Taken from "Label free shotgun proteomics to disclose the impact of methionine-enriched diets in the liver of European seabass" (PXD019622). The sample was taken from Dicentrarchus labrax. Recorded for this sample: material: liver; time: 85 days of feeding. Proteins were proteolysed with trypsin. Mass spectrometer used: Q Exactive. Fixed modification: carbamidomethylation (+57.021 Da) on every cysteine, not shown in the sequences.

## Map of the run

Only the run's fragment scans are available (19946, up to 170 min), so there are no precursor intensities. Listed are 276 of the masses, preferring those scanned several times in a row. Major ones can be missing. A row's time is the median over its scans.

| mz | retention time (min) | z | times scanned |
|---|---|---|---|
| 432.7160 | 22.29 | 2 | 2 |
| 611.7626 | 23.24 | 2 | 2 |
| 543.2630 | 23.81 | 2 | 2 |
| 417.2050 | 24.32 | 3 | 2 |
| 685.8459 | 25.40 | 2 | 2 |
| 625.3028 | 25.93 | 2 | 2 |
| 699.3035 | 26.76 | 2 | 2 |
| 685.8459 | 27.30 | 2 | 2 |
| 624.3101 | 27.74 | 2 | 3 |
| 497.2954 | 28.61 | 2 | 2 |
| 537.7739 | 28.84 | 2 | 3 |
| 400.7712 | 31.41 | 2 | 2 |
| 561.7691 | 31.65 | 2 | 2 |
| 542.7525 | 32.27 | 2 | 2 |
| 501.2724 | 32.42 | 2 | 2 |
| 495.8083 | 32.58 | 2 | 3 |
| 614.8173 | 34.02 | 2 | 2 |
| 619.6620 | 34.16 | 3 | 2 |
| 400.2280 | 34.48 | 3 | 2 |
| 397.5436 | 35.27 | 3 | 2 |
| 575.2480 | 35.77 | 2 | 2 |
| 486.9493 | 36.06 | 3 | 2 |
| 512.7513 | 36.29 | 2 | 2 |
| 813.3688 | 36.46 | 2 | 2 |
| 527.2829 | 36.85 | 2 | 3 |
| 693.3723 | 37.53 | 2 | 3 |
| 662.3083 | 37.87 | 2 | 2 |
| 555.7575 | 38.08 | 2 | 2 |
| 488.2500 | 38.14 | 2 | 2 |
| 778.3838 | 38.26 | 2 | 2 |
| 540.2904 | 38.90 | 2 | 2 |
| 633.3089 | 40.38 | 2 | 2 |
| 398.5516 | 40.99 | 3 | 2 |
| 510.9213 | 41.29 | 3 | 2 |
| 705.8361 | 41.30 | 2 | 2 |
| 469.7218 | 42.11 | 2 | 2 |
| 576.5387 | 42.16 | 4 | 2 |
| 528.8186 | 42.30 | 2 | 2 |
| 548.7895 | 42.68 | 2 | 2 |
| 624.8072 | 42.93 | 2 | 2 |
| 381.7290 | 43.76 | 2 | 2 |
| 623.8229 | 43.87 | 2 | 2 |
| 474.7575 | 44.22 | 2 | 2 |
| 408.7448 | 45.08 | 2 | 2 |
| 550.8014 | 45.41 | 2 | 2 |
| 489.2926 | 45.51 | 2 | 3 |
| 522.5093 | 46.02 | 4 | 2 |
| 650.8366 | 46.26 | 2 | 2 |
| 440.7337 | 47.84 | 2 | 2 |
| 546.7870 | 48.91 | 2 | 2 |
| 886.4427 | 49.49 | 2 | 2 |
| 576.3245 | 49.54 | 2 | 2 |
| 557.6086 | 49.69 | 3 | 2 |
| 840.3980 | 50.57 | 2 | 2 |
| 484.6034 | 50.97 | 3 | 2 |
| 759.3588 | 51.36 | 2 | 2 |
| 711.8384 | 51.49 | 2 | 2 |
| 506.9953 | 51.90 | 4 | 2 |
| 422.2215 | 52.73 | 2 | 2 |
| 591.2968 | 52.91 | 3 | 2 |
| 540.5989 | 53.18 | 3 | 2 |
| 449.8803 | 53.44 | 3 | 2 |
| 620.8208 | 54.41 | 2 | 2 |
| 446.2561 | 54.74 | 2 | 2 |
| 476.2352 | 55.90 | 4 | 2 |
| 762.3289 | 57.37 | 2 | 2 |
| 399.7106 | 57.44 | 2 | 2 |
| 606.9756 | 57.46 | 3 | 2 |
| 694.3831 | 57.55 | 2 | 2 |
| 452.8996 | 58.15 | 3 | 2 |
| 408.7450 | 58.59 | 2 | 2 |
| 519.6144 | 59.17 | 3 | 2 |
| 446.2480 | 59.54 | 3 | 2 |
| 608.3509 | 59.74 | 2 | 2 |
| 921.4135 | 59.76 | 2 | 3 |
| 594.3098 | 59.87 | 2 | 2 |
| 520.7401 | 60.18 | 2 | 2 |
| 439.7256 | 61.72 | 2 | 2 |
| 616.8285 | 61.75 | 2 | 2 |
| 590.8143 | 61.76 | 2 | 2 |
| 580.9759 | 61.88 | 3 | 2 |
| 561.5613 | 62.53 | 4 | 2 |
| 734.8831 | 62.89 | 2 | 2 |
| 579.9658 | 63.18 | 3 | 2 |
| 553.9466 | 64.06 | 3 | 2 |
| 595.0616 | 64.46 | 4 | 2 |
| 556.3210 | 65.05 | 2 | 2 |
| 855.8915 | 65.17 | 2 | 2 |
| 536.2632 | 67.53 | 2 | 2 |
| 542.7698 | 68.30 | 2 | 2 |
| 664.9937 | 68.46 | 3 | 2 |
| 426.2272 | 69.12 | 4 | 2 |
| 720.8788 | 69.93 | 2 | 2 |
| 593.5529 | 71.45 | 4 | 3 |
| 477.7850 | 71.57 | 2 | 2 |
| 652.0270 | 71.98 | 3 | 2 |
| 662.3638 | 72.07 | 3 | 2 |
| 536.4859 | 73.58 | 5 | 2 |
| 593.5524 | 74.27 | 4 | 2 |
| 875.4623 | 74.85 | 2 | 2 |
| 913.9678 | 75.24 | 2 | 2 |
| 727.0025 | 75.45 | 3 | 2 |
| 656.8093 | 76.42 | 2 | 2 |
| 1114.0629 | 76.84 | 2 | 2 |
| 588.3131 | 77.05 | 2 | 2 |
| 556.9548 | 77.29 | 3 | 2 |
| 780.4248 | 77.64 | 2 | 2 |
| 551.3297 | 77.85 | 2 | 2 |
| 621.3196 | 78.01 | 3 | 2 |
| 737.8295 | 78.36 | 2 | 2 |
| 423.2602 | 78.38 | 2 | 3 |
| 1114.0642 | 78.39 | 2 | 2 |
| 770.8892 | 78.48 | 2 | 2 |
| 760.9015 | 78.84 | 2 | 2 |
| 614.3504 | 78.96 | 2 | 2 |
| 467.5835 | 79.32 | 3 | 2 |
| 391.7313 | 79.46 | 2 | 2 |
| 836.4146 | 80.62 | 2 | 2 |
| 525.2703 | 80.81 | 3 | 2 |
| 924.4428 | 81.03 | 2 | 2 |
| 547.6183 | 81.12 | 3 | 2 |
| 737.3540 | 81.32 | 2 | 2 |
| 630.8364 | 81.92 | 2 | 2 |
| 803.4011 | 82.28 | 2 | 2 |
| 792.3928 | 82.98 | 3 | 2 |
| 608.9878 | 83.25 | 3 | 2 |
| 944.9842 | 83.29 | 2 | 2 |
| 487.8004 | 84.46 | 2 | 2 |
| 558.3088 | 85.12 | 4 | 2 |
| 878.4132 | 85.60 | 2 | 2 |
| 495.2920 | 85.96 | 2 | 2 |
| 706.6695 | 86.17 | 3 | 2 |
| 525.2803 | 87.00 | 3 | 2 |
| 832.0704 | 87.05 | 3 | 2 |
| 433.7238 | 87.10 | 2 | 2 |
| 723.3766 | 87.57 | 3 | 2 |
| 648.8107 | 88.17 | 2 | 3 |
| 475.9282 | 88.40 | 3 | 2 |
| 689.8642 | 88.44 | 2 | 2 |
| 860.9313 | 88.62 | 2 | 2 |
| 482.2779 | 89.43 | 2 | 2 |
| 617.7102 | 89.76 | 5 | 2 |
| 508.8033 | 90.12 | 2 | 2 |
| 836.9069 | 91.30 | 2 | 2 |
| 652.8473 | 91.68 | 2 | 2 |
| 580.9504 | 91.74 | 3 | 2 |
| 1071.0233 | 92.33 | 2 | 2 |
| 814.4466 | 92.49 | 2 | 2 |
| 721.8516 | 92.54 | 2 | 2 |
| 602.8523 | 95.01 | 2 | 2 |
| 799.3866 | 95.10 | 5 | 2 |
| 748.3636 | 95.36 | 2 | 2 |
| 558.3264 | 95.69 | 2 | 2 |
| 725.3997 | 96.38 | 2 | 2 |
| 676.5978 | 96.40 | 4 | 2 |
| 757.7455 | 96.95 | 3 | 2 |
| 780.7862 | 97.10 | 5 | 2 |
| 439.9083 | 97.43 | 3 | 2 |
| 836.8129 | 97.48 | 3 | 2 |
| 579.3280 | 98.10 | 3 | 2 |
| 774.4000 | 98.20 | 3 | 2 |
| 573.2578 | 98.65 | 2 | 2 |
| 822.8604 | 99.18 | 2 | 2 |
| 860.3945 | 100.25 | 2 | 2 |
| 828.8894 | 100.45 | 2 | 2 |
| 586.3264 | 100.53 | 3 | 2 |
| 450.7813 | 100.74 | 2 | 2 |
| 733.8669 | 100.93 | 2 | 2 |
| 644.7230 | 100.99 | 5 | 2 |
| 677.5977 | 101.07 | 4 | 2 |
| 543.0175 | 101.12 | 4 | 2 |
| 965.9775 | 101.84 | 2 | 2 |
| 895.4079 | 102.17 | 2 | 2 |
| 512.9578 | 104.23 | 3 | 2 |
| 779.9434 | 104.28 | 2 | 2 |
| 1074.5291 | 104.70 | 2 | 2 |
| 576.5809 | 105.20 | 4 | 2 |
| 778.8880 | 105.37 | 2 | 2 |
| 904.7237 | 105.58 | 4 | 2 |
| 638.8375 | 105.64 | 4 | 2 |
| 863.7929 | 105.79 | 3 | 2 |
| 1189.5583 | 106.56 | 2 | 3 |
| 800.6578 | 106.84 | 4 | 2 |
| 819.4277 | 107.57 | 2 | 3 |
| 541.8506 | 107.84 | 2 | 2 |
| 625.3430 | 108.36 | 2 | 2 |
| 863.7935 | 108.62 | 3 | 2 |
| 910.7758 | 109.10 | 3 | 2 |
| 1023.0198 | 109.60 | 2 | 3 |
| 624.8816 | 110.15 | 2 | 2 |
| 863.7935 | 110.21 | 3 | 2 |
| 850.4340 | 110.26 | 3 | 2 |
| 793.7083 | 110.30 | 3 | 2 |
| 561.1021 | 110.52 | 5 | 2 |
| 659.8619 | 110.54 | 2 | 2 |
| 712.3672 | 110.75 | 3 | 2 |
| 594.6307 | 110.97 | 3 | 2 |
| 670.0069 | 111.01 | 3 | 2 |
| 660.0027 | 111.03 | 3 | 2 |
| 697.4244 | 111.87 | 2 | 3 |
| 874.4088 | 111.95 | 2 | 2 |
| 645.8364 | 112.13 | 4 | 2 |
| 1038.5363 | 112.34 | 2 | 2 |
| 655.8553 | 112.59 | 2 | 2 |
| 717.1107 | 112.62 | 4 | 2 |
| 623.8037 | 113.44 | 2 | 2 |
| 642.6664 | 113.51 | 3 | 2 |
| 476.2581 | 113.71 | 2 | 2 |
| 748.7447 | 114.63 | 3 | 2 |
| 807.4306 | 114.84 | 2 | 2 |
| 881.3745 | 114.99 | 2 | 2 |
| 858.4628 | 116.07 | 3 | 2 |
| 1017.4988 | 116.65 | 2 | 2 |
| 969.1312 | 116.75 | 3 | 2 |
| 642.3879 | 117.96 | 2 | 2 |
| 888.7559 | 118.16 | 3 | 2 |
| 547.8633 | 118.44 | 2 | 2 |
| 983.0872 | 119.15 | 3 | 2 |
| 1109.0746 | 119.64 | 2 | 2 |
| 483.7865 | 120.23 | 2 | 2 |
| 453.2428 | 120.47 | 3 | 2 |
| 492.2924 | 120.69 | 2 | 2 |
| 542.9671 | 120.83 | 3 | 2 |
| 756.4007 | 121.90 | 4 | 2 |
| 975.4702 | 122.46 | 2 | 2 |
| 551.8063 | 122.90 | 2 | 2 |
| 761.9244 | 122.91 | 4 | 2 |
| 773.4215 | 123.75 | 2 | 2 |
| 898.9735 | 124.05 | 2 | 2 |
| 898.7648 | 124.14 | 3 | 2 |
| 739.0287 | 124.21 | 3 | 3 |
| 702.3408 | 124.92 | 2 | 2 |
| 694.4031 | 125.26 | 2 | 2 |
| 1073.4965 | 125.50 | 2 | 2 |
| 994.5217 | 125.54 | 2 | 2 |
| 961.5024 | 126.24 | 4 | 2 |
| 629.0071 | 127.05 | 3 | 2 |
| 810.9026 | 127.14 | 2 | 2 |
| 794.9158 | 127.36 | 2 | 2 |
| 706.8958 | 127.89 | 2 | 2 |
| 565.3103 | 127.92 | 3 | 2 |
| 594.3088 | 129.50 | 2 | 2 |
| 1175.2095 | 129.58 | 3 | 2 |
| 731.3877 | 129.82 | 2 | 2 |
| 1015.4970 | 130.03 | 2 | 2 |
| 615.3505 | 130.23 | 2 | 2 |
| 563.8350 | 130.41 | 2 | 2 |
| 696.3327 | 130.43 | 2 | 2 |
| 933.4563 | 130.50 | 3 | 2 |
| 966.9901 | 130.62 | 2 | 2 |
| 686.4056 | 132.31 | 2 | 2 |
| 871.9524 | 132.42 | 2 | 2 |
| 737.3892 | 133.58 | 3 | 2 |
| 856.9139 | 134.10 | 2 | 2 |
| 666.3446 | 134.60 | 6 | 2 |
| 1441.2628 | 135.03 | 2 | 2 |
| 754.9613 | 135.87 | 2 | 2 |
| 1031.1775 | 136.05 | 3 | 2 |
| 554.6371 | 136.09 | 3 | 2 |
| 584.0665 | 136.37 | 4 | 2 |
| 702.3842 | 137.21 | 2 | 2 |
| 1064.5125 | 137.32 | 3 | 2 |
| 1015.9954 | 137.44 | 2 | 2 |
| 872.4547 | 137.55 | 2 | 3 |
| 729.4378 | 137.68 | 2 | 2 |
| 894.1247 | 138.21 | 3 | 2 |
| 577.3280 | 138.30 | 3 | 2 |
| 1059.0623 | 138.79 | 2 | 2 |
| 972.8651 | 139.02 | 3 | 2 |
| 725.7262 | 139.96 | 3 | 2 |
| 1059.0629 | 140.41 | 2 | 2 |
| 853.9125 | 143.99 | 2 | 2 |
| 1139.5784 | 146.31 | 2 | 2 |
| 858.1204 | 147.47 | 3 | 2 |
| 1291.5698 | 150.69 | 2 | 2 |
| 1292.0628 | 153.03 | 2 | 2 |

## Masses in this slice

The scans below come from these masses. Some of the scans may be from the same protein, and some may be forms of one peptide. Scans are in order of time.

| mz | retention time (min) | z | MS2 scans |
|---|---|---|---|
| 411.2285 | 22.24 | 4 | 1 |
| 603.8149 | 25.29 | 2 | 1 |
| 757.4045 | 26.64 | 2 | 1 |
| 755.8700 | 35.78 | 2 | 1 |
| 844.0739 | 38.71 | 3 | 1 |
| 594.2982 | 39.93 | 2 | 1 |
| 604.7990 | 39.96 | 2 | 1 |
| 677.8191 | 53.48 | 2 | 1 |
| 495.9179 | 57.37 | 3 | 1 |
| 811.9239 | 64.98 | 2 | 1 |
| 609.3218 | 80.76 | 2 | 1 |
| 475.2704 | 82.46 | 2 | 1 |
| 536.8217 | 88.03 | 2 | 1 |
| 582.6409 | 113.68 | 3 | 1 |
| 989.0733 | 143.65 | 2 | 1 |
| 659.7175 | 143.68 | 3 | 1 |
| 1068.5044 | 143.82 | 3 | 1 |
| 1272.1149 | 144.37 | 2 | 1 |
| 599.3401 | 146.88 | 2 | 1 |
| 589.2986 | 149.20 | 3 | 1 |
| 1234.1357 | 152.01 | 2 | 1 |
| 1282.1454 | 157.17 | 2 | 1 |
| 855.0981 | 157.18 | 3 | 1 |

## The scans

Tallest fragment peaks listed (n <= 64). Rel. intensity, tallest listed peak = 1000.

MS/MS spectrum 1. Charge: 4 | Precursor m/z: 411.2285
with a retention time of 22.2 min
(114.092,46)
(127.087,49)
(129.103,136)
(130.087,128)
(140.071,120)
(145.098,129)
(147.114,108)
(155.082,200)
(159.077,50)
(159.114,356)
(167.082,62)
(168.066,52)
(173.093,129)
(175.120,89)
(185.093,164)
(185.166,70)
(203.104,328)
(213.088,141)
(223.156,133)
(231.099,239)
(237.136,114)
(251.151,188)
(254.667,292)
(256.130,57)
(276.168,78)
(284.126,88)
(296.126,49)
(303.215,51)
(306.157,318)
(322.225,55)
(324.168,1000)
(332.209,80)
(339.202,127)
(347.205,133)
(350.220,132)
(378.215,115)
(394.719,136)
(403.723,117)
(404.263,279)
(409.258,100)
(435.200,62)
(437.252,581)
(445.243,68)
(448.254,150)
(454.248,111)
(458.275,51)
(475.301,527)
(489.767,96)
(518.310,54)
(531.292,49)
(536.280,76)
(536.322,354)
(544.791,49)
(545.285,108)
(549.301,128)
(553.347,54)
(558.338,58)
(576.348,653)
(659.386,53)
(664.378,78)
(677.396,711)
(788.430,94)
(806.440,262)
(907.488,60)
Annotation:
| m/z | ion |
|---|---|
| 147.114 | y1 +K |
| 303.215 | y2 +R |
| 404.263 | y3 +T |
| 475.301 | y4 +A |
| 576.348 | y5 +T |
| 677.396 | y6 +T |
| 339.202 | y6++ |
| 806.440 | y7 +E |
| 403.723 | y7++ |
| 907.488 | y8 +T |
| 454.248 | y8++ |
| 489.767 | y9++ +A |
| 324.168 | b3 +SVH |
| 437.252 | b4 +I |
| 536.322 | b5 +V |
| 664.378 | b6 +Q |
| 129.103 | y1-H2O |
| 130.087 | y1-NH3 |
| 458.275 | y4-NH3 |
| 558.338 | y5-H2O |
| 659.386 | y6-H2O |
| 788.430 | y7-H2O |
| 394.719 | y7-H2O++ |
| 445.243 | y8-H2O++ |
| 544.791 | y10-H2O++ |
| 545.285 | y10-NH3++ |
| 306.157 | b3-H2O |
| 518.310 | b5-H2O |
| 159.114 | a2 |
| 409.258 | a4 |
| 145.098 | int(AT-CO) |
| 155.082 | int(AT-H2O) |
| 173.093 | int(AT) |
| 185.093 | int(TT-H2O) |
| 203.104 | int(TT) |
| 213.088 | int(TE-H2O) |
| 223.156 | int(HI-CO) |
| 231.099 | int(TE) |
| 237.136 | int(VH) |
| 251.151 | int(HI) |
| 350.220 | int(VHI) |
Possible peptides: {"SVHIVQATETTATRK": 0.99}
Source protein: Clathrin interactor 1a (clint1a, A0A8C4DP94)

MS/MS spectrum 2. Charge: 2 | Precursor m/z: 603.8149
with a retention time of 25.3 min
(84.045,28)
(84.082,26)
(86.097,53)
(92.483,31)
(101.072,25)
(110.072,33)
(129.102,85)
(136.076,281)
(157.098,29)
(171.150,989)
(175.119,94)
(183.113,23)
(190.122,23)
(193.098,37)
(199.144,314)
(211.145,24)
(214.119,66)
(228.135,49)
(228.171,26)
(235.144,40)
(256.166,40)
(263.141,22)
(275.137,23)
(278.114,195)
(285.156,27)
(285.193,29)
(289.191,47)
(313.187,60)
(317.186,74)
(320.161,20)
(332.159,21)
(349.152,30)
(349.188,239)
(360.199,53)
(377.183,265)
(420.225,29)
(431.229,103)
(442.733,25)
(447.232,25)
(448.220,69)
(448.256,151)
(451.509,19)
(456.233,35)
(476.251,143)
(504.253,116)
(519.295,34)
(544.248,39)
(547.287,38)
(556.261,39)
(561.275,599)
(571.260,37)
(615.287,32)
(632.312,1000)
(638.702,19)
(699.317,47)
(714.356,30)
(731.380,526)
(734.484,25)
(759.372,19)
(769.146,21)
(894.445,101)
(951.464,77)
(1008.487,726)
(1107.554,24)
Annotation:
| m/z | ion |
|---|---|
| 175.119 | y1 +R |
| 360.199 | y3 +GQ |
| 447.232 | y4 +S |
| 504.253 | y5 +G |
| 561.275 | y6 +G |
| 632.312 | y7 +A |
| 731.380 | y8 +V |
| 894.445 | y9 +Y |
| 951.464 | y10 +G |
| 1008.487 | y11 +G |
| 1107.554 | y12 +V |
| 199.144 | b2 +VV |
| 256.166 | b3 +G |
| 313.187 | b4 +G |
| 476.251 | b5 +Y |
| 544.248 | y6-NH3 |
| 615.287 | y7-NH3 |
| 714.356 | y8-NH3 |
| 171.150 | a2 |
| 228.171 | a3 |
| 285.193 | a4 |
| 448.256 | a5 |
| 129.102 | int(VG-CO) |
| 157.098 | int(VG) |
| 214.119 | int(VGG) |
| 228.135 | int(VAG) |
| 235.144 | int(YV-CO) |
| 263.141 | int(YV) |
| 278.114 | int(GGY) |
| 285.156 | int(VAGG) |
| 320.161 | int(GYV) |
| 377.183 | int(VGGY) |
| 84.045 | immonium Q-NH3 |
| 101.072 | immonium Q |
| 136.076 | immonium Y |
Possible peptides: {"VVGGYVAGGSGQR": 0.99}
Source protein: 'Keratin, type II cytoskeletal 8' (KRT8, E6ZFH1)

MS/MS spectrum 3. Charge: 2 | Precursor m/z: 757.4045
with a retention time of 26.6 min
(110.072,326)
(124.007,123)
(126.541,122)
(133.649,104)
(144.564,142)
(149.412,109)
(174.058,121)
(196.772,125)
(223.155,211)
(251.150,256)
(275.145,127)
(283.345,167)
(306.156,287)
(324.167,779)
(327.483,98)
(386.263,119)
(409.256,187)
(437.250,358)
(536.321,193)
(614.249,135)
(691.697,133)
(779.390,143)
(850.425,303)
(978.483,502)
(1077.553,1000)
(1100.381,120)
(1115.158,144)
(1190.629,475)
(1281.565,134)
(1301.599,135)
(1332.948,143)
Against scan 1, the neutral mass is about 128.09 Da lighter. Recurring here: scan 1's b3, b4 and b5. Moved by the same mass: scan 1's y8 to 779.390 (y7 here).
Annotation:
| m/z | ion |
|---|---|
| 779.390 | y7 |
| 850.425 | y8 +A |
| 978.483 | y9 +Q |
| 1077.553 | y10 +V |
| 1190.629 | y11 +I |
| 324.167 | b3 +SVH |
| 437.250 | b4 +I |
| 536.321 | b5 +V |
| 306.156 | b3-H2O |
| 409.256 | a4 |
| 223.155 | int(HI-CO) |
| 251.150 | int(HI) |
| 110.072 | immonium H |
Possible peptides: {"SVHIVQATETTATR": 0.90}
Source protein: Clathrin interactor 1a (clint1a, A0A8C4DP94)

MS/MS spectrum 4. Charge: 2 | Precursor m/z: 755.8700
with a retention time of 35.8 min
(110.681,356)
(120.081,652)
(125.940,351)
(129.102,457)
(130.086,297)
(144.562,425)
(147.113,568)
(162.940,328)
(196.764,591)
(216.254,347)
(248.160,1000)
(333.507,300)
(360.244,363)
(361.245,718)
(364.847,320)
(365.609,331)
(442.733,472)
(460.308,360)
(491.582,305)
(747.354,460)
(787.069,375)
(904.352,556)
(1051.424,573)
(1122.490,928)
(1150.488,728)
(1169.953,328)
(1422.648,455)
Annotation:
| m/z | ion |
|---|---|
| 147.113 | y1 +K |
| 248.160 | y2 +T |
| 361.245 | y3 +L |
| 460.308 | y4 +V |
| 904.352 | b7 |
| 1051.424 | b8 +F |
| 1150.488 | b9 +V |
| 129.102 | y1-H2O |
| 130.086 | y1-NH3 |
| 1122.490 | a9 |
| 747.354 | precursor-NH3++ |
| 120.081 | immonium F |
Possible peptides: {"RNECENTFVLTK": 0.90}
Source protein: 'Keratin, type II cytoskeletal 8' (KRT8, E6ZFH1)

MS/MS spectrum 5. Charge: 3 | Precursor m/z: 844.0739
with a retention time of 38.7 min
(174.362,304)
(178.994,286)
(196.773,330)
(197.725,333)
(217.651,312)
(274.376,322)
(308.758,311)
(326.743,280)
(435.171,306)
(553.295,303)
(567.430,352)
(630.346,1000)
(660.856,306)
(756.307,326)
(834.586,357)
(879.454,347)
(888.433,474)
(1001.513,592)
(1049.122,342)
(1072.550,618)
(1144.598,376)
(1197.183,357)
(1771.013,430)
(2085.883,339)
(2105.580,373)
Annotation:
| m/z | ion |
|---|---|
| 630.346 | y6 |
| 888.433 | y8 +EE |
| 1001.513 | y9 +I |
| 1072.550 | y10 +A |
Possible peptides: {"KVEKEEEEEEQAAIEEPASVEK": 0.60}
Source protein: 'Keratin, type II cytoskeletal 8' (KRT8, E6ZFH1), if the peptide is right

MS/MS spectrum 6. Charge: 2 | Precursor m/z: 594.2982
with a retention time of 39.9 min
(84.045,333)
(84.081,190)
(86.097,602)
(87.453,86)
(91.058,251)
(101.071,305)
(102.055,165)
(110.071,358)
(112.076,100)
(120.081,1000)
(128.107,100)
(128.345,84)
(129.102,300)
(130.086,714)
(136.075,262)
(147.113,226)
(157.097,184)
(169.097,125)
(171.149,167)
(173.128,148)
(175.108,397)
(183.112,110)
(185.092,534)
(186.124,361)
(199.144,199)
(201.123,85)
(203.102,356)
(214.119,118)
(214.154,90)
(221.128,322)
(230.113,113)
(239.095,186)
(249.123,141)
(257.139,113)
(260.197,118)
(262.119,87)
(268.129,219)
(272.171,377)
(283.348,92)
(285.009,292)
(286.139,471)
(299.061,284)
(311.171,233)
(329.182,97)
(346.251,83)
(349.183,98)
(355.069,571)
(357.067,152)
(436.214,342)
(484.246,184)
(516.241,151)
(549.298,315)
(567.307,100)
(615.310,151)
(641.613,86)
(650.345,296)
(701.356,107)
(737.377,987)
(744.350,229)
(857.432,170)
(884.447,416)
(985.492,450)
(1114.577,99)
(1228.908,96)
Annotation:
| m/z | ion |
|---|---|
| 349.183 | y3 +SSR |
| 436.214 | y4 +S |
| 549.298 | y5 +L |
| 650.345 | y6 +T |
| 737.377 | y7 +S |
| 884.447 | y8 +F |
| 985.492 | y9 +T |
| 203.102 | b2 +TT |
| 484.246 | y9-H2O++ |
| 185.092 | b2-H2O |
| 286.139 | b3-H2O |
| 175.108 | a2 |
| 86.097 | immonium L/I |
| 120.081 | immonium F |
Possible peptides: {"TTTFSTLSSSR": 0.99}
Source protein: 'Keratin, type II cytoskeletal 8' (KRT8, E6ZFH1)

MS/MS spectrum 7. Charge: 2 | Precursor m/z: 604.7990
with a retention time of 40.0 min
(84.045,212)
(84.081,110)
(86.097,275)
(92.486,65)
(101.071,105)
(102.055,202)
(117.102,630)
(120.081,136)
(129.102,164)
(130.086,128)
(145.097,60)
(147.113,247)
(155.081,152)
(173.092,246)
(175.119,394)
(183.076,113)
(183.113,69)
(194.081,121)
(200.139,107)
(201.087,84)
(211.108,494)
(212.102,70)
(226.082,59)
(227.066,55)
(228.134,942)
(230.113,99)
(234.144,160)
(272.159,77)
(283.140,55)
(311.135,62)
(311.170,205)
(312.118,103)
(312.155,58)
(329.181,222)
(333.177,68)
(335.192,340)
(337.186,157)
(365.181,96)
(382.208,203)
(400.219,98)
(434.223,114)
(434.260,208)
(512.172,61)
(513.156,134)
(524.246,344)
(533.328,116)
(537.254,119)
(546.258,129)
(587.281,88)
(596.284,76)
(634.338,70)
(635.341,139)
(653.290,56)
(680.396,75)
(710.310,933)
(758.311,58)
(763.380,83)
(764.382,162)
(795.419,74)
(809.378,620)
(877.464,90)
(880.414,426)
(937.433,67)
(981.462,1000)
Annotation:
| m/z | ion |
|---|---|
| 175.119 | y1 +R |
| 524.246 | y4 +SFD |
| 653.290 | y5 +E |
| 710.310 | y6 +G |
| 809.378 | y7 +V |
| 880.414 | y8 +A |
| 981.462 | y9 +T |
| 228.134 | b2 +VQ |
| 329.181 | b3 +T |
| 400.219 | b4 +A |
| 546.258 | y10-H2O++ |
| 211.108 | b2-NH3 |
| 311.170 | b3-H2O |
| 312.155 | b3-NH3 |
| 382.208 | b4-H2O |
| 200.139 | a2 |
| 596.284 | precursor-NH3++ |
| 145.097 | int(TA-CO) |
| 155.081 | int(TA-H2O) |
| 173.092 | int(TA) |
| 212.102 | int(QT-H2O) |
| 230.113 | int(QT) |
| 272.159 | int(TAV) |
| 84.045 | immonium E-H2O |
| 101.071 | immonium Q |
| 102.055 | immonium E |
| 120.081 | immonium F |
Possible peptides: {"VQTAVGESFDR": 0.99}
Source protein: glutathione transferase (A0A8C4FF60)

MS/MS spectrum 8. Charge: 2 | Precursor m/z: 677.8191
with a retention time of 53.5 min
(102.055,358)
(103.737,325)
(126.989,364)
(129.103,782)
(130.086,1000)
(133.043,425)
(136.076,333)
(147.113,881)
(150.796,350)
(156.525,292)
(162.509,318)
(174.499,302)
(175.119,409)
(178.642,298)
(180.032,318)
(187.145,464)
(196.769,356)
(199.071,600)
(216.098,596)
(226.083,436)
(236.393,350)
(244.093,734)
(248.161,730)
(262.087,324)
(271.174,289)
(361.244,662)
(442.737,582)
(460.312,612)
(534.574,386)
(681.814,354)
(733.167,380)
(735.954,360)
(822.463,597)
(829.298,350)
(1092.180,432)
Relative to scan 4, the neutral mass is about 156.10 Da lighter. The peaks in common include scan 4's y1, y2, y3 and y4.
Annotation:
| m/z | ion |
|---|---|
| 147.113 | y1 +K |
| 248.161 | y2 +T |
| 361.244 | y3 +L |
| 460.312 | y4 +V |
| 822.463 | y7 +NTF |
| 244.093 | b2 +NE |
| 129.103 | y1-H2O |
| 130.086 | y1-NH3 |
| 226.083 | b2-H2O |
| 216.098 | a2 |
| 102.055 | immonium E |
| 133.043 | immonium C(cam) |
Possible peptides: {"NECENTFVLTK": 0.99}
Source protein: 'Keratin, type II cytoskeletal 8' (KRT8, E6ZFH1)

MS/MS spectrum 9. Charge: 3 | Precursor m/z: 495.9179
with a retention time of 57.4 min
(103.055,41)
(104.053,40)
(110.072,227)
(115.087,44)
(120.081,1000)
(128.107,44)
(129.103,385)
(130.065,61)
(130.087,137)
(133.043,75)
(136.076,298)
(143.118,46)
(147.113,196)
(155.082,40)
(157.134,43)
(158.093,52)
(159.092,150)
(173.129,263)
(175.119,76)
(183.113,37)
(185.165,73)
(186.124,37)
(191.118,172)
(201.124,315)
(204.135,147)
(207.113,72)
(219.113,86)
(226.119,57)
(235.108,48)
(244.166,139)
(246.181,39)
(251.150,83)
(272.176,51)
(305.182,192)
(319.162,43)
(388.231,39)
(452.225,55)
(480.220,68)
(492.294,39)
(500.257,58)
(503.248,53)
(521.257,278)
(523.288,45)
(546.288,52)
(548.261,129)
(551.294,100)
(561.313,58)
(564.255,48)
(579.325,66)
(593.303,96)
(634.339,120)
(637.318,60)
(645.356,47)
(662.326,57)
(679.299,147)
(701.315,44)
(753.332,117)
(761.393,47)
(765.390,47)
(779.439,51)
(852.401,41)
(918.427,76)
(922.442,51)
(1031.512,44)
Annotation:
| m/z | ion |
|---|---|
| 147.113 | y1 +K |
| 204.135 | y2 +G |
| 305.182 | y3 +T |
| 521.257 | y5 +SE |
| 634.339 | y6 +I |
| 480.220 | b4 |
| 593.303 | b5 +I |
| 753.332 | b6 +C |
| 852.401 | b7 +V |
| 129.103 | y1-H2O |
| 130.087 | y1-NH3 |
| 186.124 | y2-H2O |
| 503.248 | y5-H2O |
| 201.124 | a2 |
| 452.225 | a4 |
| 110.072 | immonium H |
| 133.043 | immonium C(cam) |
Possible peptides: {"DLNHICVISETGK": 0.99}
Source protein: Hypoxanthine phosphoribosyltransferase (hprt1, A0A8P4K156)

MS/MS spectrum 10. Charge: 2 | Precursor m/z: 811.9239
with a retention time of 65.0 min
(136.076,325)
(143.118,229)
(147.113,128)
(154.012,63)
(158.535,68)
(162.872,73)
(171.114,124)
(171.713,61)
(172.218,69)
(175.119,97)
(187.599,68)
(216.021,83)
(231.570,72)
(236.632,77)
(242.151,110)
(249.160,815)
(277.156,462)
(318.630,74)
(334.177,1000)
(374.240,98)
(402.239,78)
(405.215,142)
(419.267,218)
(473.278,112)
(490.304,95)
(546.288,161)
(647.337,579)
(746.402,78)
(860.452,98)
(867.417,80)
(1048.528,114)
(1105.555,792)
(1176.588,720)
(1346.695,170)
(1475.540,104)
Annotation: -
Possible peptides: no confident match

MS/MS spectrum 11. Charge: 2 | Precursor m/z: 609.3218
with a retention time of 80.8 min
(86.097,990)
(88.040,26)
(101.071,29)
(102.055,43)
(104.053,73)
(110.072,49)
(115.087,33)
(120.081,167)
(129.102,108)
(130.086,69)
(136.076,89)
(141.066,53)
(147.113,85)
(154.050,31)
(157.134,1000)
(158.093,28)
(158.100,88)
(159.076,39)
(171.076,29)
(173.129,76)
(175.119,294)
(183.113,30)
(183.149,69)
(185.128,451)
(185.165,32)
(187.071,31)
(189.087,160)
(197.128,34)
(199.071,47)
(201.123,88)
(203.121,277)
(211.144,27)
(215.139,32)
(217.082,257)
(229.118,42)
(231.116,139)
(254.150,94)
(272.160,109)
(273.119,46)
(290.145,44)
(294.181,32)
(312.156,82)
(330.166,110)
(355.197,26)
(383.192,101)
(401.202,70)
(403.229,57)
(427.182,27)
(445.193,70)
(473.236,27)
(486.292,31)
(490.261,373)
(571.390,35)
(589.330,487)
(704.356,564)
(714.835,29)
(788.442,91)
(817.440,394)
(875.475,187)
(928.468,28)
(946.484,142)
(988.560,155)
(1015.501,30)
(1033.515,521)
Annotation:
| m/z | ion |
|---|---|
| 175.119 | y1 +R |
| 290.145 | y2 +D |
| 403.229 | y3 +L |
| 490.261 | y4 +S |
| 589.330 | y5 +V |
| 704.356 | y6 +D |
| 817.440 | y7 +L |
| 946.484 | y8 +E |
| 1033.515 | y9 +S |
| 185.128 | b2 +AL |
| 272.160 | b3 +S |
| 401.202 | b4 +E |
| 158.093 | y1-NH3 |
| 273.119 | y2-NH3 |
| 473.236 | y4-NH3 |
| 928.468 | y8-H2O |
| 1015.501 | y9-H2O |
| 254.150 | b3-H2O |
| 383.192 | b4-H2O |
| 157.134 | a2 |
| 173.129 | int(LS-CO) |
| 183.113 | int(LS-H2O) |
| 189.087 | int(SE-CO) |
| 199.071 | int(SE-H2O) |
| 201.123 | int(LS) |
| 217.082 | int(SE) |
| 229.118 | int(LD) |
| 312.156 | int(LSE-H2O) |
| 330.166 | int(LSE) |
| 445.193 | int(SELD) |
| 86.097 | immonium L/I |
| 88.040 | immonium D |
| 102.055 | immonium E |
Possible peptides: {"ALSELDVSLDR": 0.99}
Source protein: glutathione transferase (A0A8C4FF60)

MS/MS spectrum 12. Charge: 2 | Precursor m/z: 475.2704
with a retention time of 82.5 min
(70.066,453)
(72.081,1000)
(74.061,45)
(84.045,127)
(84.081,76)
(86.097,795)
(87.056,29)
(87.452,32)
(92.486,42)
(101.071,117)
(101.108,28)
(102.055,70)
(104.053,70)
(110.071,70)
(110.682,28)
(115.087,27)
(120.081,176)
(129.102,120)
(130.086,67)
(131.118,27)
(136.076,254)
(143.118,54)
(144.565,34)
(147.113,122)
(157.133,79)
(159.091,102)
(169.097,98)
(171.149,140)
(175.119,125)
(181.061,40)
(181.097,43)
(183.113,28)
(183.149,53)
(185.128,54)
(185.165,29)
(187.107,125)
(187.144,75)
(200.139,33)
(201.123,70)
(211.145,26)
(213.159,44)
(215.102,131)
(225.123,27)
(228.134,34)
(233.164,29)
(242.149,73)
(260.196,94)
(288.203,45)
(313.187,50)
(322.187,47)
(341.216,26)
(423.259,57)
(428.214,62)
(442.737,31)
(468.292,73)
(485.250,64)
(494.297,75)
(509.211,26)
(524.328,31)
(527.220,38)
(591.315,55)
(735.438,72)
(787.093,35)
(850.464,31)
Annotation:
| m/z | ion |
|---|---|
| 147.113 | y1 +K |
| 260.196 | y2 +L |
| 423.259 | y3 +Y |
| 494.297 | y4 +A |
| 735.438 | y6 +LQ |
| 850.464 | y7 +D |
| 215.102 | b2 +VD |
| 129.102 | y1-H2O |
| 130.086 | y1-NH3 |
| 187.107 | a2 |
| 242.149 | int(LQ) |
| 313.187 | int(LQA) |
| 428.214 | int(DLQA) |
| 72.081 | immonium V |
| 84.045 | immonium Q-NH3 |
| 84.081 | immonium K-NH3 |
| 86.097 | immonium L/I |
| 101.071 | immonium Q |
| 101.108 | immonium K |
| 136.076 | immonium Y |
Possible peptides: {"VDLQAYLK": 0.99}
Source protein: TBC1 domain family member 8B (tbc1d8b, A0A8C4I7D0)

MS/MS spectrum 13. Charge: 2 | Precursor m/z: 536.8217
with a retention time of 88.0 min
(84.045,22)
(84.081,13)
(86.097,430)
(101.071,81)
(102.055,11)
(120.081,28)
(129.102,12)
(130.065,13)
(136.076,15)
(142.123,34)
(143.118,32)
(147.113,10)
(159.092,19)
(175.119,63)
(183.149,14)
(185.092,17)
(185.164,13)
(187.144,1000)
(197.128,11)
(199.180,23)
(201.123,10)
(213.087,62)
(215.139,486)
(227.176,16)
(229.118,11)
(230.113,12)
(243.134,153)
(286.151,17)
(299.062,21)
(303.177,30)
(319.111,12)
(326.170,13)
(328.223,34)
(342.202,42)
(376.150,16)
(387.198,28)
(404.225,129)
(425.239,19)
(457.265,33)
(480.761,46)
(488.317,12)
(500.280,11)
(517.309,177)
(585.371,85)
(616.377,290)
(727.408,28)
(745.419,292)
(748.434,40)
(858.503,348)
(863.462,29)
Annotation:
| m/z | ion |
|---|---|
| 175.119 | y1 +R |
| 303.177 | y2 +Q |
| 404.225 | y3 +T |
| 517.309 | y4 +L |
| 616.377 | y5 +V |
| 745.419 | y6 +E |
| 858.503 | y7 +I |
| 215.139 | b2 +TI |
| 328.223 | b3 +I |
| 457.265 | b4 +E |
| 286.151 | y2-NH3 |
| 387.198 | y3-NH3 |
| 500.280 | y4-NH3 |
| 727.408 | y6-H2O |
| 197.128 | b2-H2O |
| 187.144 | a2 |
| 199.180 | int(II-CO) |
| 201.123 | int(EV-CO) |
| 227.176 | int(II) |
| 229.118 | int(EV) |
| 230.113 | int(TQ) |
| 243.134 | int(IE) |
| 342.202 | int(IEV) |
| 84.045 | immonium E-H2O |
| 86.097 | immonium L/I |
| 101.071 | immonium Q |
| 102.055 | immonium E |
Possible peptides: {"TIIEVLTQR": 0.99}
Source protein: Annexin (anxa3b, A0A8C4DGW2)

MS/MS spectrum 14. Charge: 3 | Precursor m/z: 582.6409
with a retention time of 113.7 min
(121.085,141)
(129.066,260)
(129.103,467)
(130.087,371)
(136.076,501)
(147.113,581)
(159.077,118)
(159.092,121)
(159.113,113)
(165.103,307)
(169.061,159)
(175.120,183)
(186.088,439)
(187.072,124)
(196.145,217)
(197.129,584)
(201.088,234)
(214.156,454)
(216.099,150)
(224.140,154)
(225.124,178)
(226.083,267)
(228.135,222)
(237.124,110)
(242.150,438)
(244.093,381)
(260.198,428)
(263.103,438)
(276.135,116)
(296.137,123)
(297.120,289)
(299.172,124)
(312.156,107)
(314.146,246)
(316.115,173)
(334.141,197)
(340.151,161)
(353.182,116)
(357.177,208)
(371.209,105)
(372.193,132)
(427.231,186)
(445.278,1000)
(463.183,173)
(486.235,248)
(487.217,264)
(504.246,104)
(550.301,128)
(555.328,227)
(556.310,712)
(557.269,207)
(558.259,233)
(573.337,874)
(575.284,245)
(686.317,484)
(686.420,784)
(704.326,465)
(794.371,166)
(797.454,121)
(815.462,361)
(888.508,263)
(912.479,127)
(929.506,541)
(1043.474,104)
Annotation:
| m/z | ion |
|---|---|
| 147.113 | y1 +K |
| 260.198 | y2 +I |
| 445.278 | y4 +GQ |
| 573.337 | y5 +Q |
| 686.420 | y6 +L |
| 815.462 | y7 +E |
| 929.506 | y8 +N |
| 242.150 | b2 +QI |
| 504.246 | b4 +FD |
| 575.284 | b5 +A |
| 704.326 | b6 +E |
| 129.103 | y1-H2O |
| 130.087 | y1-NH3 |
| 556.310 | y5-NH3 |
| 797.454 | y7-H2O |
| 912.479 | y8-NH3 |
| 224.140 | b2-H2O |
| 225.124 | b2-NH3 |
| 371.209 | b3-H2O |
| 372.193 | b3-NH3 |
| 486.235 | b4-H2O |
| 487.217 | b4-NH3 |
| 557.269 | b5-H2O |
| 558.259 | b5-NH3 |
| 686.317 | b6-H2O |
| 1043.474 | b9-NH3 |
| 214.156 | a2 |
| 159.077 | int(DA-CO) |
| 186.088 | int(QG) |
| 187.072 | int(DA) |
| 201.088 | int(AE) |
| 216.099 | int(NE-CO) |
| 226.083 | int(NE-H2O) |
| 228.135 | int(IN) |
| 244.093 | int(NE) |
| 263.103 | int(FD) |
| 299.172 | int(LQG) |
| 314.146 | int(QGQ) |
| 316.115 | int(DAE) |
| 334.141 | int(FDA) |
| 357.177 | int(EIN) |
| 427.231 | int(LQGQ) |
| 463.183 | int(FDAE) |
Possible peptides: {"QIFDAEINELQGQIK": 0.99}
Source protein: 'Keratin, type II cytoskeletal 8' (KRT8, E6ZFH1)

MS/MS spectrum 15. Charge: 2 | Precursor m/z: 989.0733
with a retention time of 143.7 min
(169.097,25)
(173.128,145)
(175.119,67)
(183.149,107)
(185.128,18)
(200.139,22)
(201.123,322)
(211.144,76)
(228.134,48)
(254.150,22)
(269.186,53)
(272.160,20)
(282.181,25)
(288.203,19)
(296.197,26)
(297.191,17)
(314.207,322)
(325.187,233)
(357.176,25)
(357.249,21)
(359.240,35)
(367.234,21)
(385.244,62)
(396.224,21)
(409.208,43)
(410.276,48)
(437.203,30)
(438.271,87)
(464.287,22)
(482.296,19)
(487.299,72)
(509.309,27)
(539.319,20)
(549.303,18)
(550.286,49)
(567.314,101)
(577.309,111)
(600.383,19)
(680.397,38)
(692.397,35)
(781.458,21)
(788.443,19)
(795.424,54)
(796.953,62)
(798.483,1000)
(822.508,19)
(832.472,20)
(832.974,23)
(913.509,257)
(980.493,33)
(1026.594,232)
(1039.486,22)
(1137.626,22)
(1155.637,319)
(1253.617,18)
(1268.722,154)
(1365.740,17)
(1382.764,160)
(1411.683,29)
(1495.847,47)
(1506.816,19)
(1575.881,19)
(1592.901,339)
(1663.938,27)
Annotation:
| m/z | ion |
|---|---|
| 175.119 | y1 +R |
| 288.203 | y2 +I |
| 359.240 | y3 +A |
| 487.299 | y4 +Q |
| 600.383 | y5 +I |
| 798.483 | y7 +PT |
| 913.509 | y8 +D |
| 1026.594 | y9 +I |
| 1155.637 | y10 +E |
| 1268.722 | y11 +L |
| 1382.764 | y12 +N |
| 1495.847 | y13 +L |
| 1592.901 | y14 +P |
| 796.953 | y14++ |
| 1663.938 | y15 +A |
| 832.472 | y15++ |
| 201.123 | b2 +SL |
| 314.207 | b3 +L |
| 385.244 | b4 +A |
| 482.296 | b5 +P |
| 822.508 | b8 +LNL |
| 781.458 | y7-NH3 |
| 1137.626 | y10-H2O |
| 1365.740 | y12-NH3 |
| 1575.881 | y14-NH3 |
| 788.443 | y14-NH3++ |
| 296.197 | b3-H2O |
| 367.234 | b4-H2O |
| 464.287 | b5-H2O |
| 692.397 | b7-NH3 |
| 173.128 | a2 |
| 357.249 | a4 |
| 169.097 | int(AP) |
| 183.149 | int(PL-CO) |
| 185.128 | int(LA) |
| 200.139 | int(LN-CO) |
| 211.144 | int(PL) |
| 228.134 | int(LN) |
| 282.181 | int(LAP) |
| 325.187 | int(PLN) |
| 357.176 | int(NLE) |
| 396.224 | int(APLN) |
| 438.271 | int(PLNL) |
| 567.314 | int(PLNLE) |
| 680.397 | int(PLNLEI) |
| 832.974 | y15++ 13C |
Possible peptides: {"SLLAPLNLEIDPTIQAIR": 0.99}
Source protein: 'Keratin, type II cytoskeletal 8' (KRT8, E6ZFH1)

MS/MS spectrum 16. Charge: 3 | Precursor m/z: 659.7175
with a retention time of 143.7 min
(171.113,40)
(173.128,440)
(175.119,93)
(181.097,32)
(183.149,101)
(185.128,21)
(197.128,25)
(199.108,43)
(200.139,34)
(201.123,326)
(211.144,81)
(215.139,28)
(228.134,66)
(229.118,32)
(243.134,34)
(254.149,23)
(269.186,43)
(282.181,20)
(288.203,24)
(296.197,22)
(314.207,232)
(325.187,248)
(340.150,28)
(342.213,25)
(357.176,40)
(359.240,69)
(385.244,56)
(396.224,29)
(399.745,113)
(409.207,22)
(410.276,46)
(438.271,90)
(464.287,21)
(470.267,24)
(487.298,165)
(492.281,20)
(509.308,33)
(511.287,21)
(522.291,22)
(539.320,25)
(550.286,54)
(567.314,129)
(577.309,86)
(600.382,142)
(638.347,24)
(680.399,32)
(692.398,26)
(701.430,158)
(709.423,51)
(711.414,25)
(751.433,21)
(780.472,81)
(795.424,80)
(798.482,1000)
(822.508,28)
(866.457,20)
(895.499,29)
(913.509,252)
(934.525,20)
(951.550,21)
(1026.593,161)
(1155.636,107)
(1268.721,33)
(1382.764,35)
The same neutral mass as scan 15, in a different charge state and at about the same time. The peaks in common include scan 15's y4, y5, y7, y8, y9, y10, y11 and y12.
Annotation:
| m/z | ion |
|---|---|
| 175.119 | y1 +R |
| 288.203 | y2 +I |
| 359.240 | y3 +A |
| 487.298 | y4 +Q |
| 600.382 | y5 +I |
| 701.430 | y6 +T |
| 798.482 | y7 +P |
| 399.745 | y7++ |
| 913.509 | y8 +D |
| 1026.593 | y9 +I |
| 1155.636 | y10 +E |
| 1268.721 | y11 +L |
| 1382.764 | y12 +N |
| 201.123 | b2 +SL |
| 314.207 | b3 +L |
| 385.244 | b4 +A |
| 709.423 | b7 +PLN |
| 822.508 | b8 +L |
| 951.550 | b9 +E |
| 342.213 | y3-NH3 |
| 470.267 | y4-NH3 |
| 780.472 | y7-H2O |
| 895.499 | y8-H2O |
| 296.197 | b3-H2O |
| 464.287 | b5-H2O |
| 692.398 | b7-NH3 |
| 934.525 | b9-NH3 |
| 173.128 | a2 |
| 171.113 | int(PT-CO) |
| 181.097 | int(PT-H2O) |
| 183.149 | int(PL-CO) |
| 185.128 | int(LA) |
| 197.128 | int(TI-H2O) |
| 199.108 | int(PT) |
| 200.139 | int(LN-CO) |
| 211.144 | int(PL) |
| 215.139 | int(TI) |
| 228.134 | int(LN) |
| 229.118 | int(ID) |
| 243.134 | int(LE) |
| 282.181 | int(LAP) |
| 325.187 | int(PLN) |
| 357.176 | int(NLE) |
| 396.224 | int(APLN) |
| 438.271 | int(PLNL) |
| 511.287 | int(PTIQA) |
| 567.314 | int(PLNLE) |
| 680.399 | int(PLNLEI) |
Possible peptides: {"SLLAPLNLEIDPTIQAIR": 0.99}
Source protein: 'Keratin, type II cytoskeletal 8' (KRT8, E6ZFH1)

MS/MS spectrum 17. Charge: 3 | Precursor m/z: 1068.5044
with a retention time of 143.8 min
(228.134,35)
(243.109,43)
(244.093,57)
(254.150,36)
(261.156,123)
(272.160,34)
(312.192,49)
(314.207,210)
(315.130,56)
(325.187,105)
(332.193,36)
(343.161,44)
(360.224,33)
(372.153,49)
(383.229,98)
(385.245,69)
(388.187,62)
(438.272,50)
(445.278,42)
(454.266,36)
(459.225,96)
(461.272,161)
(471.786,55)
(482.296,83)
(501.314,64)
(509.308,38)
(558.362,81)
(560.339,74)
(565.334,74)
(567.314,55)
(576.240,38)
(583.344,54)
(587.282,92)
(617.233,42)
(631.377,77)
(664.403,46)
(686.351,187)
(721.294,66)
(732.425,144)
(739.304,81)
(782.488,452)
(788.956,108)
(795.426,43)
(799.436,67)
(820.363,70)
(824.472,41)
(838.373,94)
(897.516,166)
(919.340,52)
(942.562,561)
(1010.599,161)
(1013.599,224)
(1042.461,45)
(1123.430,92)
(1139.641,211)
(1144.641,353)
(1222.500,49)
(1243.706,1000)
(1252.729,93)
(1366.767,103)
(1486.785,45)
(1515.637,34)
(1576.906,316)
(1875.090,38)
Annotation:
| m/z | ion |
|---|---|
| 261.156 | y2 +NK |
| 360.224 | y3 +V |
| 461.272 | y4 +T |
| 560.339 | y5 +V |
| 631.377 | y6 +A |
| 732.425 | y7 +T |
| 942.562 | y9 +PI |
| 471.786 | y9++ |
| 1013.599 | y10 +A |
| 1144.641 | y11 +M |
| 1243.706 | y12 +V |
| 1486.785 | y14 +NE |
| 243.109 | b4 |
| 372.153 | b5 +E |
| 576.240 | b7 +FG |
| 739.304 | b8 +Y |
| 838.373 | b9 +V |
| 1042.461 | b11 +GF |
| 1515.637 | b18 |
| 272.160 | y5-NH3++ |
| 721.294 | b8-H2O |
| 820.363 | b9-H2O |
| 244.093 | int(NE) |
| 312.192 | int(PIT) |
| 315.130 | int(ANE) |
| 343.161 | int(NEV) |
| 383.229 | int(APIT) |
| 385.245 | int(ITAV) |
| 482.296 | int(PITAV) |
| 583.344 | int(PITAVT) |
Possible peptides: {"GGGAEFGYVGFGGGMGGGMANEVMAPITAVTVNK": 0.99}
Source protein: 'Keratin, type II cytoskeletal 8' (KRT8, E6ZFH1)

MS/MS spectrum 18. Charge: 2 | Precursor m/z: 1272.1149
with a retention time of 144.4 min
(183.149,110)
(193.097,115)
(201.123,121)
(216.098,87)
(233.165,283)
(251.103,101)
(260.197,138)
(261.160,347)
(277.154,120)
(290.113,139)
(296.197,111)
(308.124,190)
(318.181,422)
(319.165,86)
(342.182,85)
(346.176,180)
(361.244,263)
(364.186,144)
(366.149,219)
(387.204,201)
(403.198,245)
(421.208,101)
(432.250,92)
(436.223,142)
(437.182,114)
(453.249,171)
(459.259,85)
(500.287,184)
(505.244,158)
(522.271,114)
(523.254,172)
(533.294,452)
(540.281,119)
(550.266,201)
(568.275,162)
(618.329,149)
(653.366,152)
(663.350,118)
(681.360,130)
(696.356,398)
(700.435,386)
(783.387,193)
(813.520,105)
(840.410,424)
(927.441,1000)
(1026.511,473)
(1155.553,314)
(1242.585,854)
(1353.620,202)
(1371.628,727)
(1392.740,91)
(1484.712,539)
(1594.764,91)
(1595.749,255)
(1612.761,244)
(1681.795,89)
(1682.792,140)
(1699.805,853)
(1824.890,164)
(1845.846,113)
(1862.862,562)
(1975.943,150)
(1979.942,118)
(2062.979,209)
Annotation:
| m/z | ion |
|---|---|
| 260.197 | y2 +LK |
| 361.244 | y3 +T |
| 533.294 | y5 +GD |
| 696.356 | y6 +Y |
| 783.387 | y7 +S |
| 840.410 | y8 +G |
| 927.441 | y9 +S |
| 1026.511 | y10 +V |
| 1155.553 | y11 +E |
| 1242.585 | y12 +S |
| 1371.628 | y13 +E |
| 1484.712 | y14 +L |
| 1612.761 | y15 +Q |
| 1699.805 | y16 +S |
| 1862.862 | y17 +Y |
| 1975.943 | y18 +L |
| 2062.979 | y19 +S |
| 261.160 | b2 +LF |
| 318.181 | b3 +G |
| 568.275 | b5 +YS |
| 681.360 | b6 +L |
| 1353.620 | y13-H2O |
| 1594.764 | y15-H2O |
| 1595.749 | y15-NH3 |
| 1681.795 | y16-H2O |
| 1845.846 | y17-NH3 |
| 550.266 | b5-H2O |
| 663.350 | b6-H2O |
| 233.165 | a2 |
| 540.281 | a5 |
| 653.366 | a6 |
| 201.123 | int(SL) |
| 216.098 | int(SQ) |
| 251.103 | int(YS) |
| 277.154 | int(LY) |
| 290.113 | int(GYS-H2O) |
| 308.124 | int(GYS) |
| 346.176 | int(YSL-H2O) |
| 364.186 | int(YSL) |
| 421.208 | int(GYSL) |
| 1682.792 | y16-H2O 13C |
Possible peptides: {"LFGYSLYSQLESEVSGSYGDTLK": 0.99}
Source protein: Annexin (anxa3b, A0A8C4DGW2)

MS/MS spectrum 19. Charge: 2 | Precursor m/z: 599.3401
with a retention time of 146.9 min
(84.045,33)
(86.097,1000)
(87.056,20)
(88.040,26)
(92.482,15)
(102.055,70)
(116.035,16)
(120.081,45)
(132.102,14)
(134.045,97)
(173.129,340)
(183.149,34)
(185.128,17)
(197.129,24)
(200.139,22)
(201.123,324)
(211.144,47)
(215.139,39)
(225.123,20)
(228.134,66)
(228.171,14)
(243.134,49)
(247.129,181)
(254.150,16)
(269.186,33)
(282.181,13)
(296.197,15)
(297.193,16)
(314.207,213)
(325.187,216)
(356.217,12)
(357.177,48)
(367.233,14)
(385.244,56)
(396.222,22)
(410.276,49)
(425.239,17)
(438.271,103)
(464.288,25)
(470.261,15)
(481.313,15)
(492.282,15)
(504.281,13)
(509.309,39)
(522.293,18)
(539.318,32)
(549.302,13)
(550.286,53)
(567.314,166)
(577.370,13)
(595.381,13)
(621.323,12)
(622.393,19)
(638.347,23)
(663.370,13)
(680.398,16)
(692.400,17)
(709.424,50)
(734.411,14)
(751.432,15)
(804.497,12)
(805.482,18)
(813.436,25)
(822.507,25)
Compared with scan 16, the neutral mass is about 779.47 Da lighter. Shared peaks include that scan's b2, b3, b4, b7 and b8. Moved by the same mass: scan 16's y8 to 134.045 (y1 here), y9 to 247.129 (y2 here).
Annotation:
| m/z | ion |
|---|---|
| 134.045 | y1 +D |
| 247.129 | y2 +I |
| 813.436 | y7 |
| 201.123 | b2 +SL |
| 314.207 | b3 +L |
| 385.244 | b4 +A |
| 595.381 | b6 +PL |
| 709.424 | b7 +N |
| 822.507 | b8 +L |
| 116.035 | y1-H2O |
| 296.197 | b3-H2O |
| 367.233 | b4-H2O |
| 464.288 | b5-H2O |
| 577.370 | b6-H2O |
| 692.400 | b7-NH3 |
| 804.497 | b8-H2O |
| 805.482 | b8-NH3 |
| 173.129 | a2 |
| 183.149 | int(PL-CO) |
| 185.128 | int(LA) |
| 200.139 | int(LN-CO) |
| 211.144 | int(PL) |
| 215.139 | int(LE-CO) |
| 225.123 | int(LE-H2O) |
| 228.134 | int(LN) |
| 243.134 | int(LE) |
| 282.181 | int(LAP) |
| 325.187 | int(PLN) |
| 356.217 | int(LEI) |
| 357.177 | int(NLE) |
| 396.222 | int(APLN) |
| 438.271 | int(PLNL) |
| 470.261 | int(LNLE) |
| 567.314 | int(PLNLE) |
| 680.398 | int(PLNLEI) |
| 84.045 | immonium E-H2O |
| 86.097 | immonium L/I |
| 87.056 | immonium N |
| 88.040 | immonium D |
| 102.055 | immonium E |
Possible peptides: {"SLLAPLNLEID": 0.99}
Source protein: 'Keratin, type II cytoskeletal 8' (KRT8, E6ZFH1)

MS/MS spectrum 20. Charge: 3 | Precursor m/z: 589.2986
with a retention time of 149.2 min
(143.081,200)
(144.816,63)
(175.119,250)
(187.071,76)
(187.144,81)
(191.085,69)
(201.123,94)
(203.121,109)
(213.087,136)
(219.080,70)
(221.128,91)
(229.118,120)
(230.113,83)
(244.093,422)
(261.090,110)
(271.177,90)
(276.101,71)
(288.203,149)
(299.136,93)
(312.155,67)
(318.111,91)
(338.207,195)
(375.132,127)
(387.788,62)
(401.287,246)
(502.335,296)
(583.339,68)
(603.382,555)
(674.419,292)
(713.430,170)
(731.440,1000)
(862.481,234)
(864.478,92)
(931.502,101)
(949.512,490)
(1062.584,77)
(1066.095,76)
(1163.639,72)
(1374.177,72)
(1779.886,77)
Annotation: -
Possible peptides: no confident match

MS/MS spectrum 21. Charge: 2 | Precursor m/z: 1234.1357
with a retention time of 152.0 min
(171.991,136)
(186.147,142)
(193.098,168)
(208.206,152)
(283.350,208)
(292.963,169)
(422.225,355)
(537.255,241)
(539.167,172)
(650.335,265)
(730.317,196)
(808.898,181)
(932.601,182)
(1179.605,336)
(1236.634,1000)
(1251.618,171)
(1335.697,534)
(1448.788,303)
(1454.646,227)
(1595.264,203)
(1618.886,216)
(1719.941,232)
Annotation:
| m/z | ion |
|---|---|
| 422.225 | y4 |
| 537.255 | y5 +D |
| 650.335 | y6 +L |
| 1179.605 | y11 |
| 1236.634 | y12 +G |
| 1335.697 | y13 +V |
| 1448.788 | y14 +L |
| 1618.886 | y16 +GL |
| 1719.941 | y17 +T |
| 730.317 | b9-H2O |
| 193.098 | a2 |
Possible peptides: {"GYGEGGGGLTGLLVGTLDTVLDSTSK": 0.90}
Source protein: TBC1 domain family member 8B (tbc1d8b, A0A8C4I7D0)

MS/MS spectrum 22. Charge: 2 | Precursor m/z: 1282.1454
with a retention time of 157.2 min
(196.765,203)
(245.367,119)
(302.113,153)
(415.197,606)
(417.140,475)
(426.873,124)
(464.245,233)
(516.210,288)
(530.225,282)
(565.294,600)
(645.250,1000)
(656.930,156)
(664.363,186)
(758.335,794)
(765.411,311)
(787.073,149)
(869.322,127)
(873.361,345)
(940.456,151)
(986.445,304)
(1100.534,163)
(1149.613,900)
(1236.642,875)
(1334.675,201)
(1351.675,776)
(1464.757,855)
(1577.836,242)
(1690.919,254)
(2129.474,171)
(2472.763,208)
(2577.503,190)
Annotation:
| m/z | ion |
|---|---|
| 464.245 | y4 |
| 565.294 | y5 +T |
| 664.363 | y6 +V |
| 765.411 | y7 +T |
| 1149.613 | y11 |
| 1236.642 | y12 +S |
| 1351.675 | y13 +D |
| 1464.757 | y14 +L |
| 1577.836 | y15 +L |
| 1690.919 | y16 +L |
| 415.197 | b3 +(ac)-SVW |
| 530.225 | b4 +D |
| 645.250 | b5 +D |
| 758.335 | b6 +L |
| 873.361 | b7 +D |
| 986.445 | b8 +L |
| 302.113 | int(WD) |
| 417.140 | int(WDD) |
| 516.210 | int(VWDD) |
Possible peptides: {"(ac)-SVWDDLDLLLDSPSSLTVTSTTR": 0.99}
Source protein: Annexin (anxa3b, A0A8C4DGW2)

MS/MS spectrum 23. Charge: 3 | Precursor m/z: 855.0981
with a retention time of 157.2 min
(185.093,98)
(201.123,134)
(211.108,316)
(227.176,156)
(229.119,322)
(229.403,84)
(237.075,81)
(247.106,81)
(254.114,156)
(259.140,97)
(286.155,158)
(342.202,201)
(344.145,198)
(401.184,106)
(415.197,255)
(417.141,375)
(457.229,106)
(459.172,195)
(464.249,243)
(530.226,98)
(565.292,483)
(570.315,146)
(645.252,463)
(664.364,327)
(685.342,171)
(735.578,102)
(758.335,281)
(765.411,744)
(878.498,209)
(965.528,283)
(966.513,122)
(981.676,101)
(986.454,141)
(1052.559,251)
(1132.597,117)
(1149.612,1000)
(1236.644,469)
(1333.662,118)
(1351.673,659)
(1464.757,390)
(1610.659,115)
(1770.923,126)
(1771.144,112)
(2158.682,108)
Same neutral mass as scan 22, at another charge and at about the same time. Shared peaks include that scan's y4, y5, y6, y7, y11, y12, y13 and y14.
Annotation:
| m/z | ion |
|---|---|
| 464.249 | y4 |
| 565.292 | y5 +T |
| 664.364 | y6 +V |
| 765.411 | y7 +T |
| 878.498 | y8 +L |
| 965.528 | y9 +S |
| 1052.559 | y10 +S |
| 1149.612 | y11 +P |
| 1236.644 | y12 +S |
| 1351.673 | y13 +D |
| 1464.757 | y14 +L |
| 229.119 | b2 +(ac)-SV |
| 415.197 | b3 +W |
| 530.226 | b4 +D |
| 645.252 | b5 +D |
| 758.335 | b6 +L |
| 986.454 | b8 +DL |
| 259.140 | y2-NH3 |
| 1132.597 | y11-NH3 |
| 1333.662 | y13-H2O |
| 211.108 | b2-H2O |
| 201.123 | a2 |
| 185.093 | int(SP) |
| 227.176 | int(LL) |
| 286.155 | int(VW) |
| 342.202 | int(LDL) |
| 344.145 | int(DDL) |
| 401.184 | int(VWD) |
| 417.141 | int(WDD) |
| 457.229 | int(DLDL) |
| 459.172 | int(DDLD) |
Possible peptides: {"(ac)-SVWDDLDLLLDSPSSLTVTSTTR": 0.99}
Source protein: Annexin (anxa3b, A0A8C4DGW2)

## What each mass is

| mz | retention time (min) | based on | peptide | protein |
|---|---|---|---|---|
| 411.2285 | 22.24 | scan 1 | SVHIVQATETTATRK | clint1a |
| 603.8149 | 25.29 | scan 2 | VVGGYVAGGSGQR | KRT8 |
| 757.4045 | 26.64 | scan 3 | SVHIVQATETTATR | clint1a |
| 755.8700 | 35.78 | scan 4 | RNECENTFVLTK | KRT8 |
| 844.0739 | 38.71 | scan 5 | KVEKEEEEEEQAAIEEPASVEK (uncertain) | KRT8, if the peptide is right |
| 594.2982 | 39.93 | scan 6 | TTTFSTLSSSR | KRT8 |
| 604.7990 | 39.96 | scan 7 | VQTAVGESFDR | glutathione transferase (A0A8C4FF60) |
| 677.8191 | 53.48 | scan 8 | NECENTFVLTK | KRT8 |
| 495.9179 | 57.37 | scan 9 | DLNHICVISETGK | hprt1 |
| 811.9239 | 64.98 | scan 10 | unlabelled | - |
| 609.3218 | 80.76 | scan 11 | ALSELDVSLDR | glutathione transferase (A0A8C4FF60) |
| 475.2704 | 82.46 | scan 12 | VDLQAYLK | tbc1d8b |
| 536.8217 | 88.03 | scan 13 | TIIEVLTQR | anxa3b |
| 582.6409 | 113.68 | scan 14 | QIFDAEINELQGQIK | KRT8 |
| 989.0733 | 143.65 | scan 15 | SLLAPLNLEIDPTIQAIR | KRT8 |
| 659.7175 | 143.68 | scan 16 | SLLAPLNLEIDPTIQAIR | KRT8 |
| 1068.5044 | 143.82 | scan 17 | GGGAEFGYVGFGGGMGGGMANEVMAPITAVTVNK | KRT8 |
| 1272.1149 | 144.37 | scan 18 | LFGYSLYSQLESEVSGSYGDTLK | anxa3b |
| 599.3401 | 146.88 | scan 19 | SLLAPLNLEID | KRT8 |
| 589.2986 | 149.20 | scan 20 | unlabelled | - |
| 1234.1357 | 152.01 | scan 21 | GYGEGGGGLTGLLVGTLDTVLDSTSK | tbc1d8b |
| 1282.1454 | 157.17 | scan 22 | (ac)-SVWDDLDLLLDSPSSLTVTSTTR | anxa3b |
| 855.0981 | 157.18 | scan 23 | (ac)-SVWDDLDLLLDSPSSLTVTSTTR | anxa3b |

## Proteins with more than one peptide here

- Scans 1 and 3: 2 peptides of Clathrin interactor 1a (clint1a, A0A8C4DP94). These scans cover residues 333-347 of its 697 residues.
- Scans 2, 4, 6, 8, 14, 15, 16, 17 and 19: 8 peptides of 'Keratin, type II cytoskeletal 8' (KRT8, E6ZFH1). These scans cover residues 8-18, 67-131, 229-240 and 269-283 of its 557 residues. Scan 5 may belong here too.
- Scans 7 and 11: 2 peptides of glutathione transferase (A0A8C4FF60). These scans cover residues 141-151 and 203-213 of its 253 residues.
- Scans 12 and 21: 2 peptides of TBC1 domain family member 8B (tbc1d8b, A0A8C4I7D0). These scans cover residues 33-58 and 964-971 of its 1139 residues.
- Scans 13, 18, 22 and 23: 3 peptides of Annexin (anxa3b, A0A8C4DGW2). These scans cover residues 2-24, 55-63 and 309-331 of its 337 residues.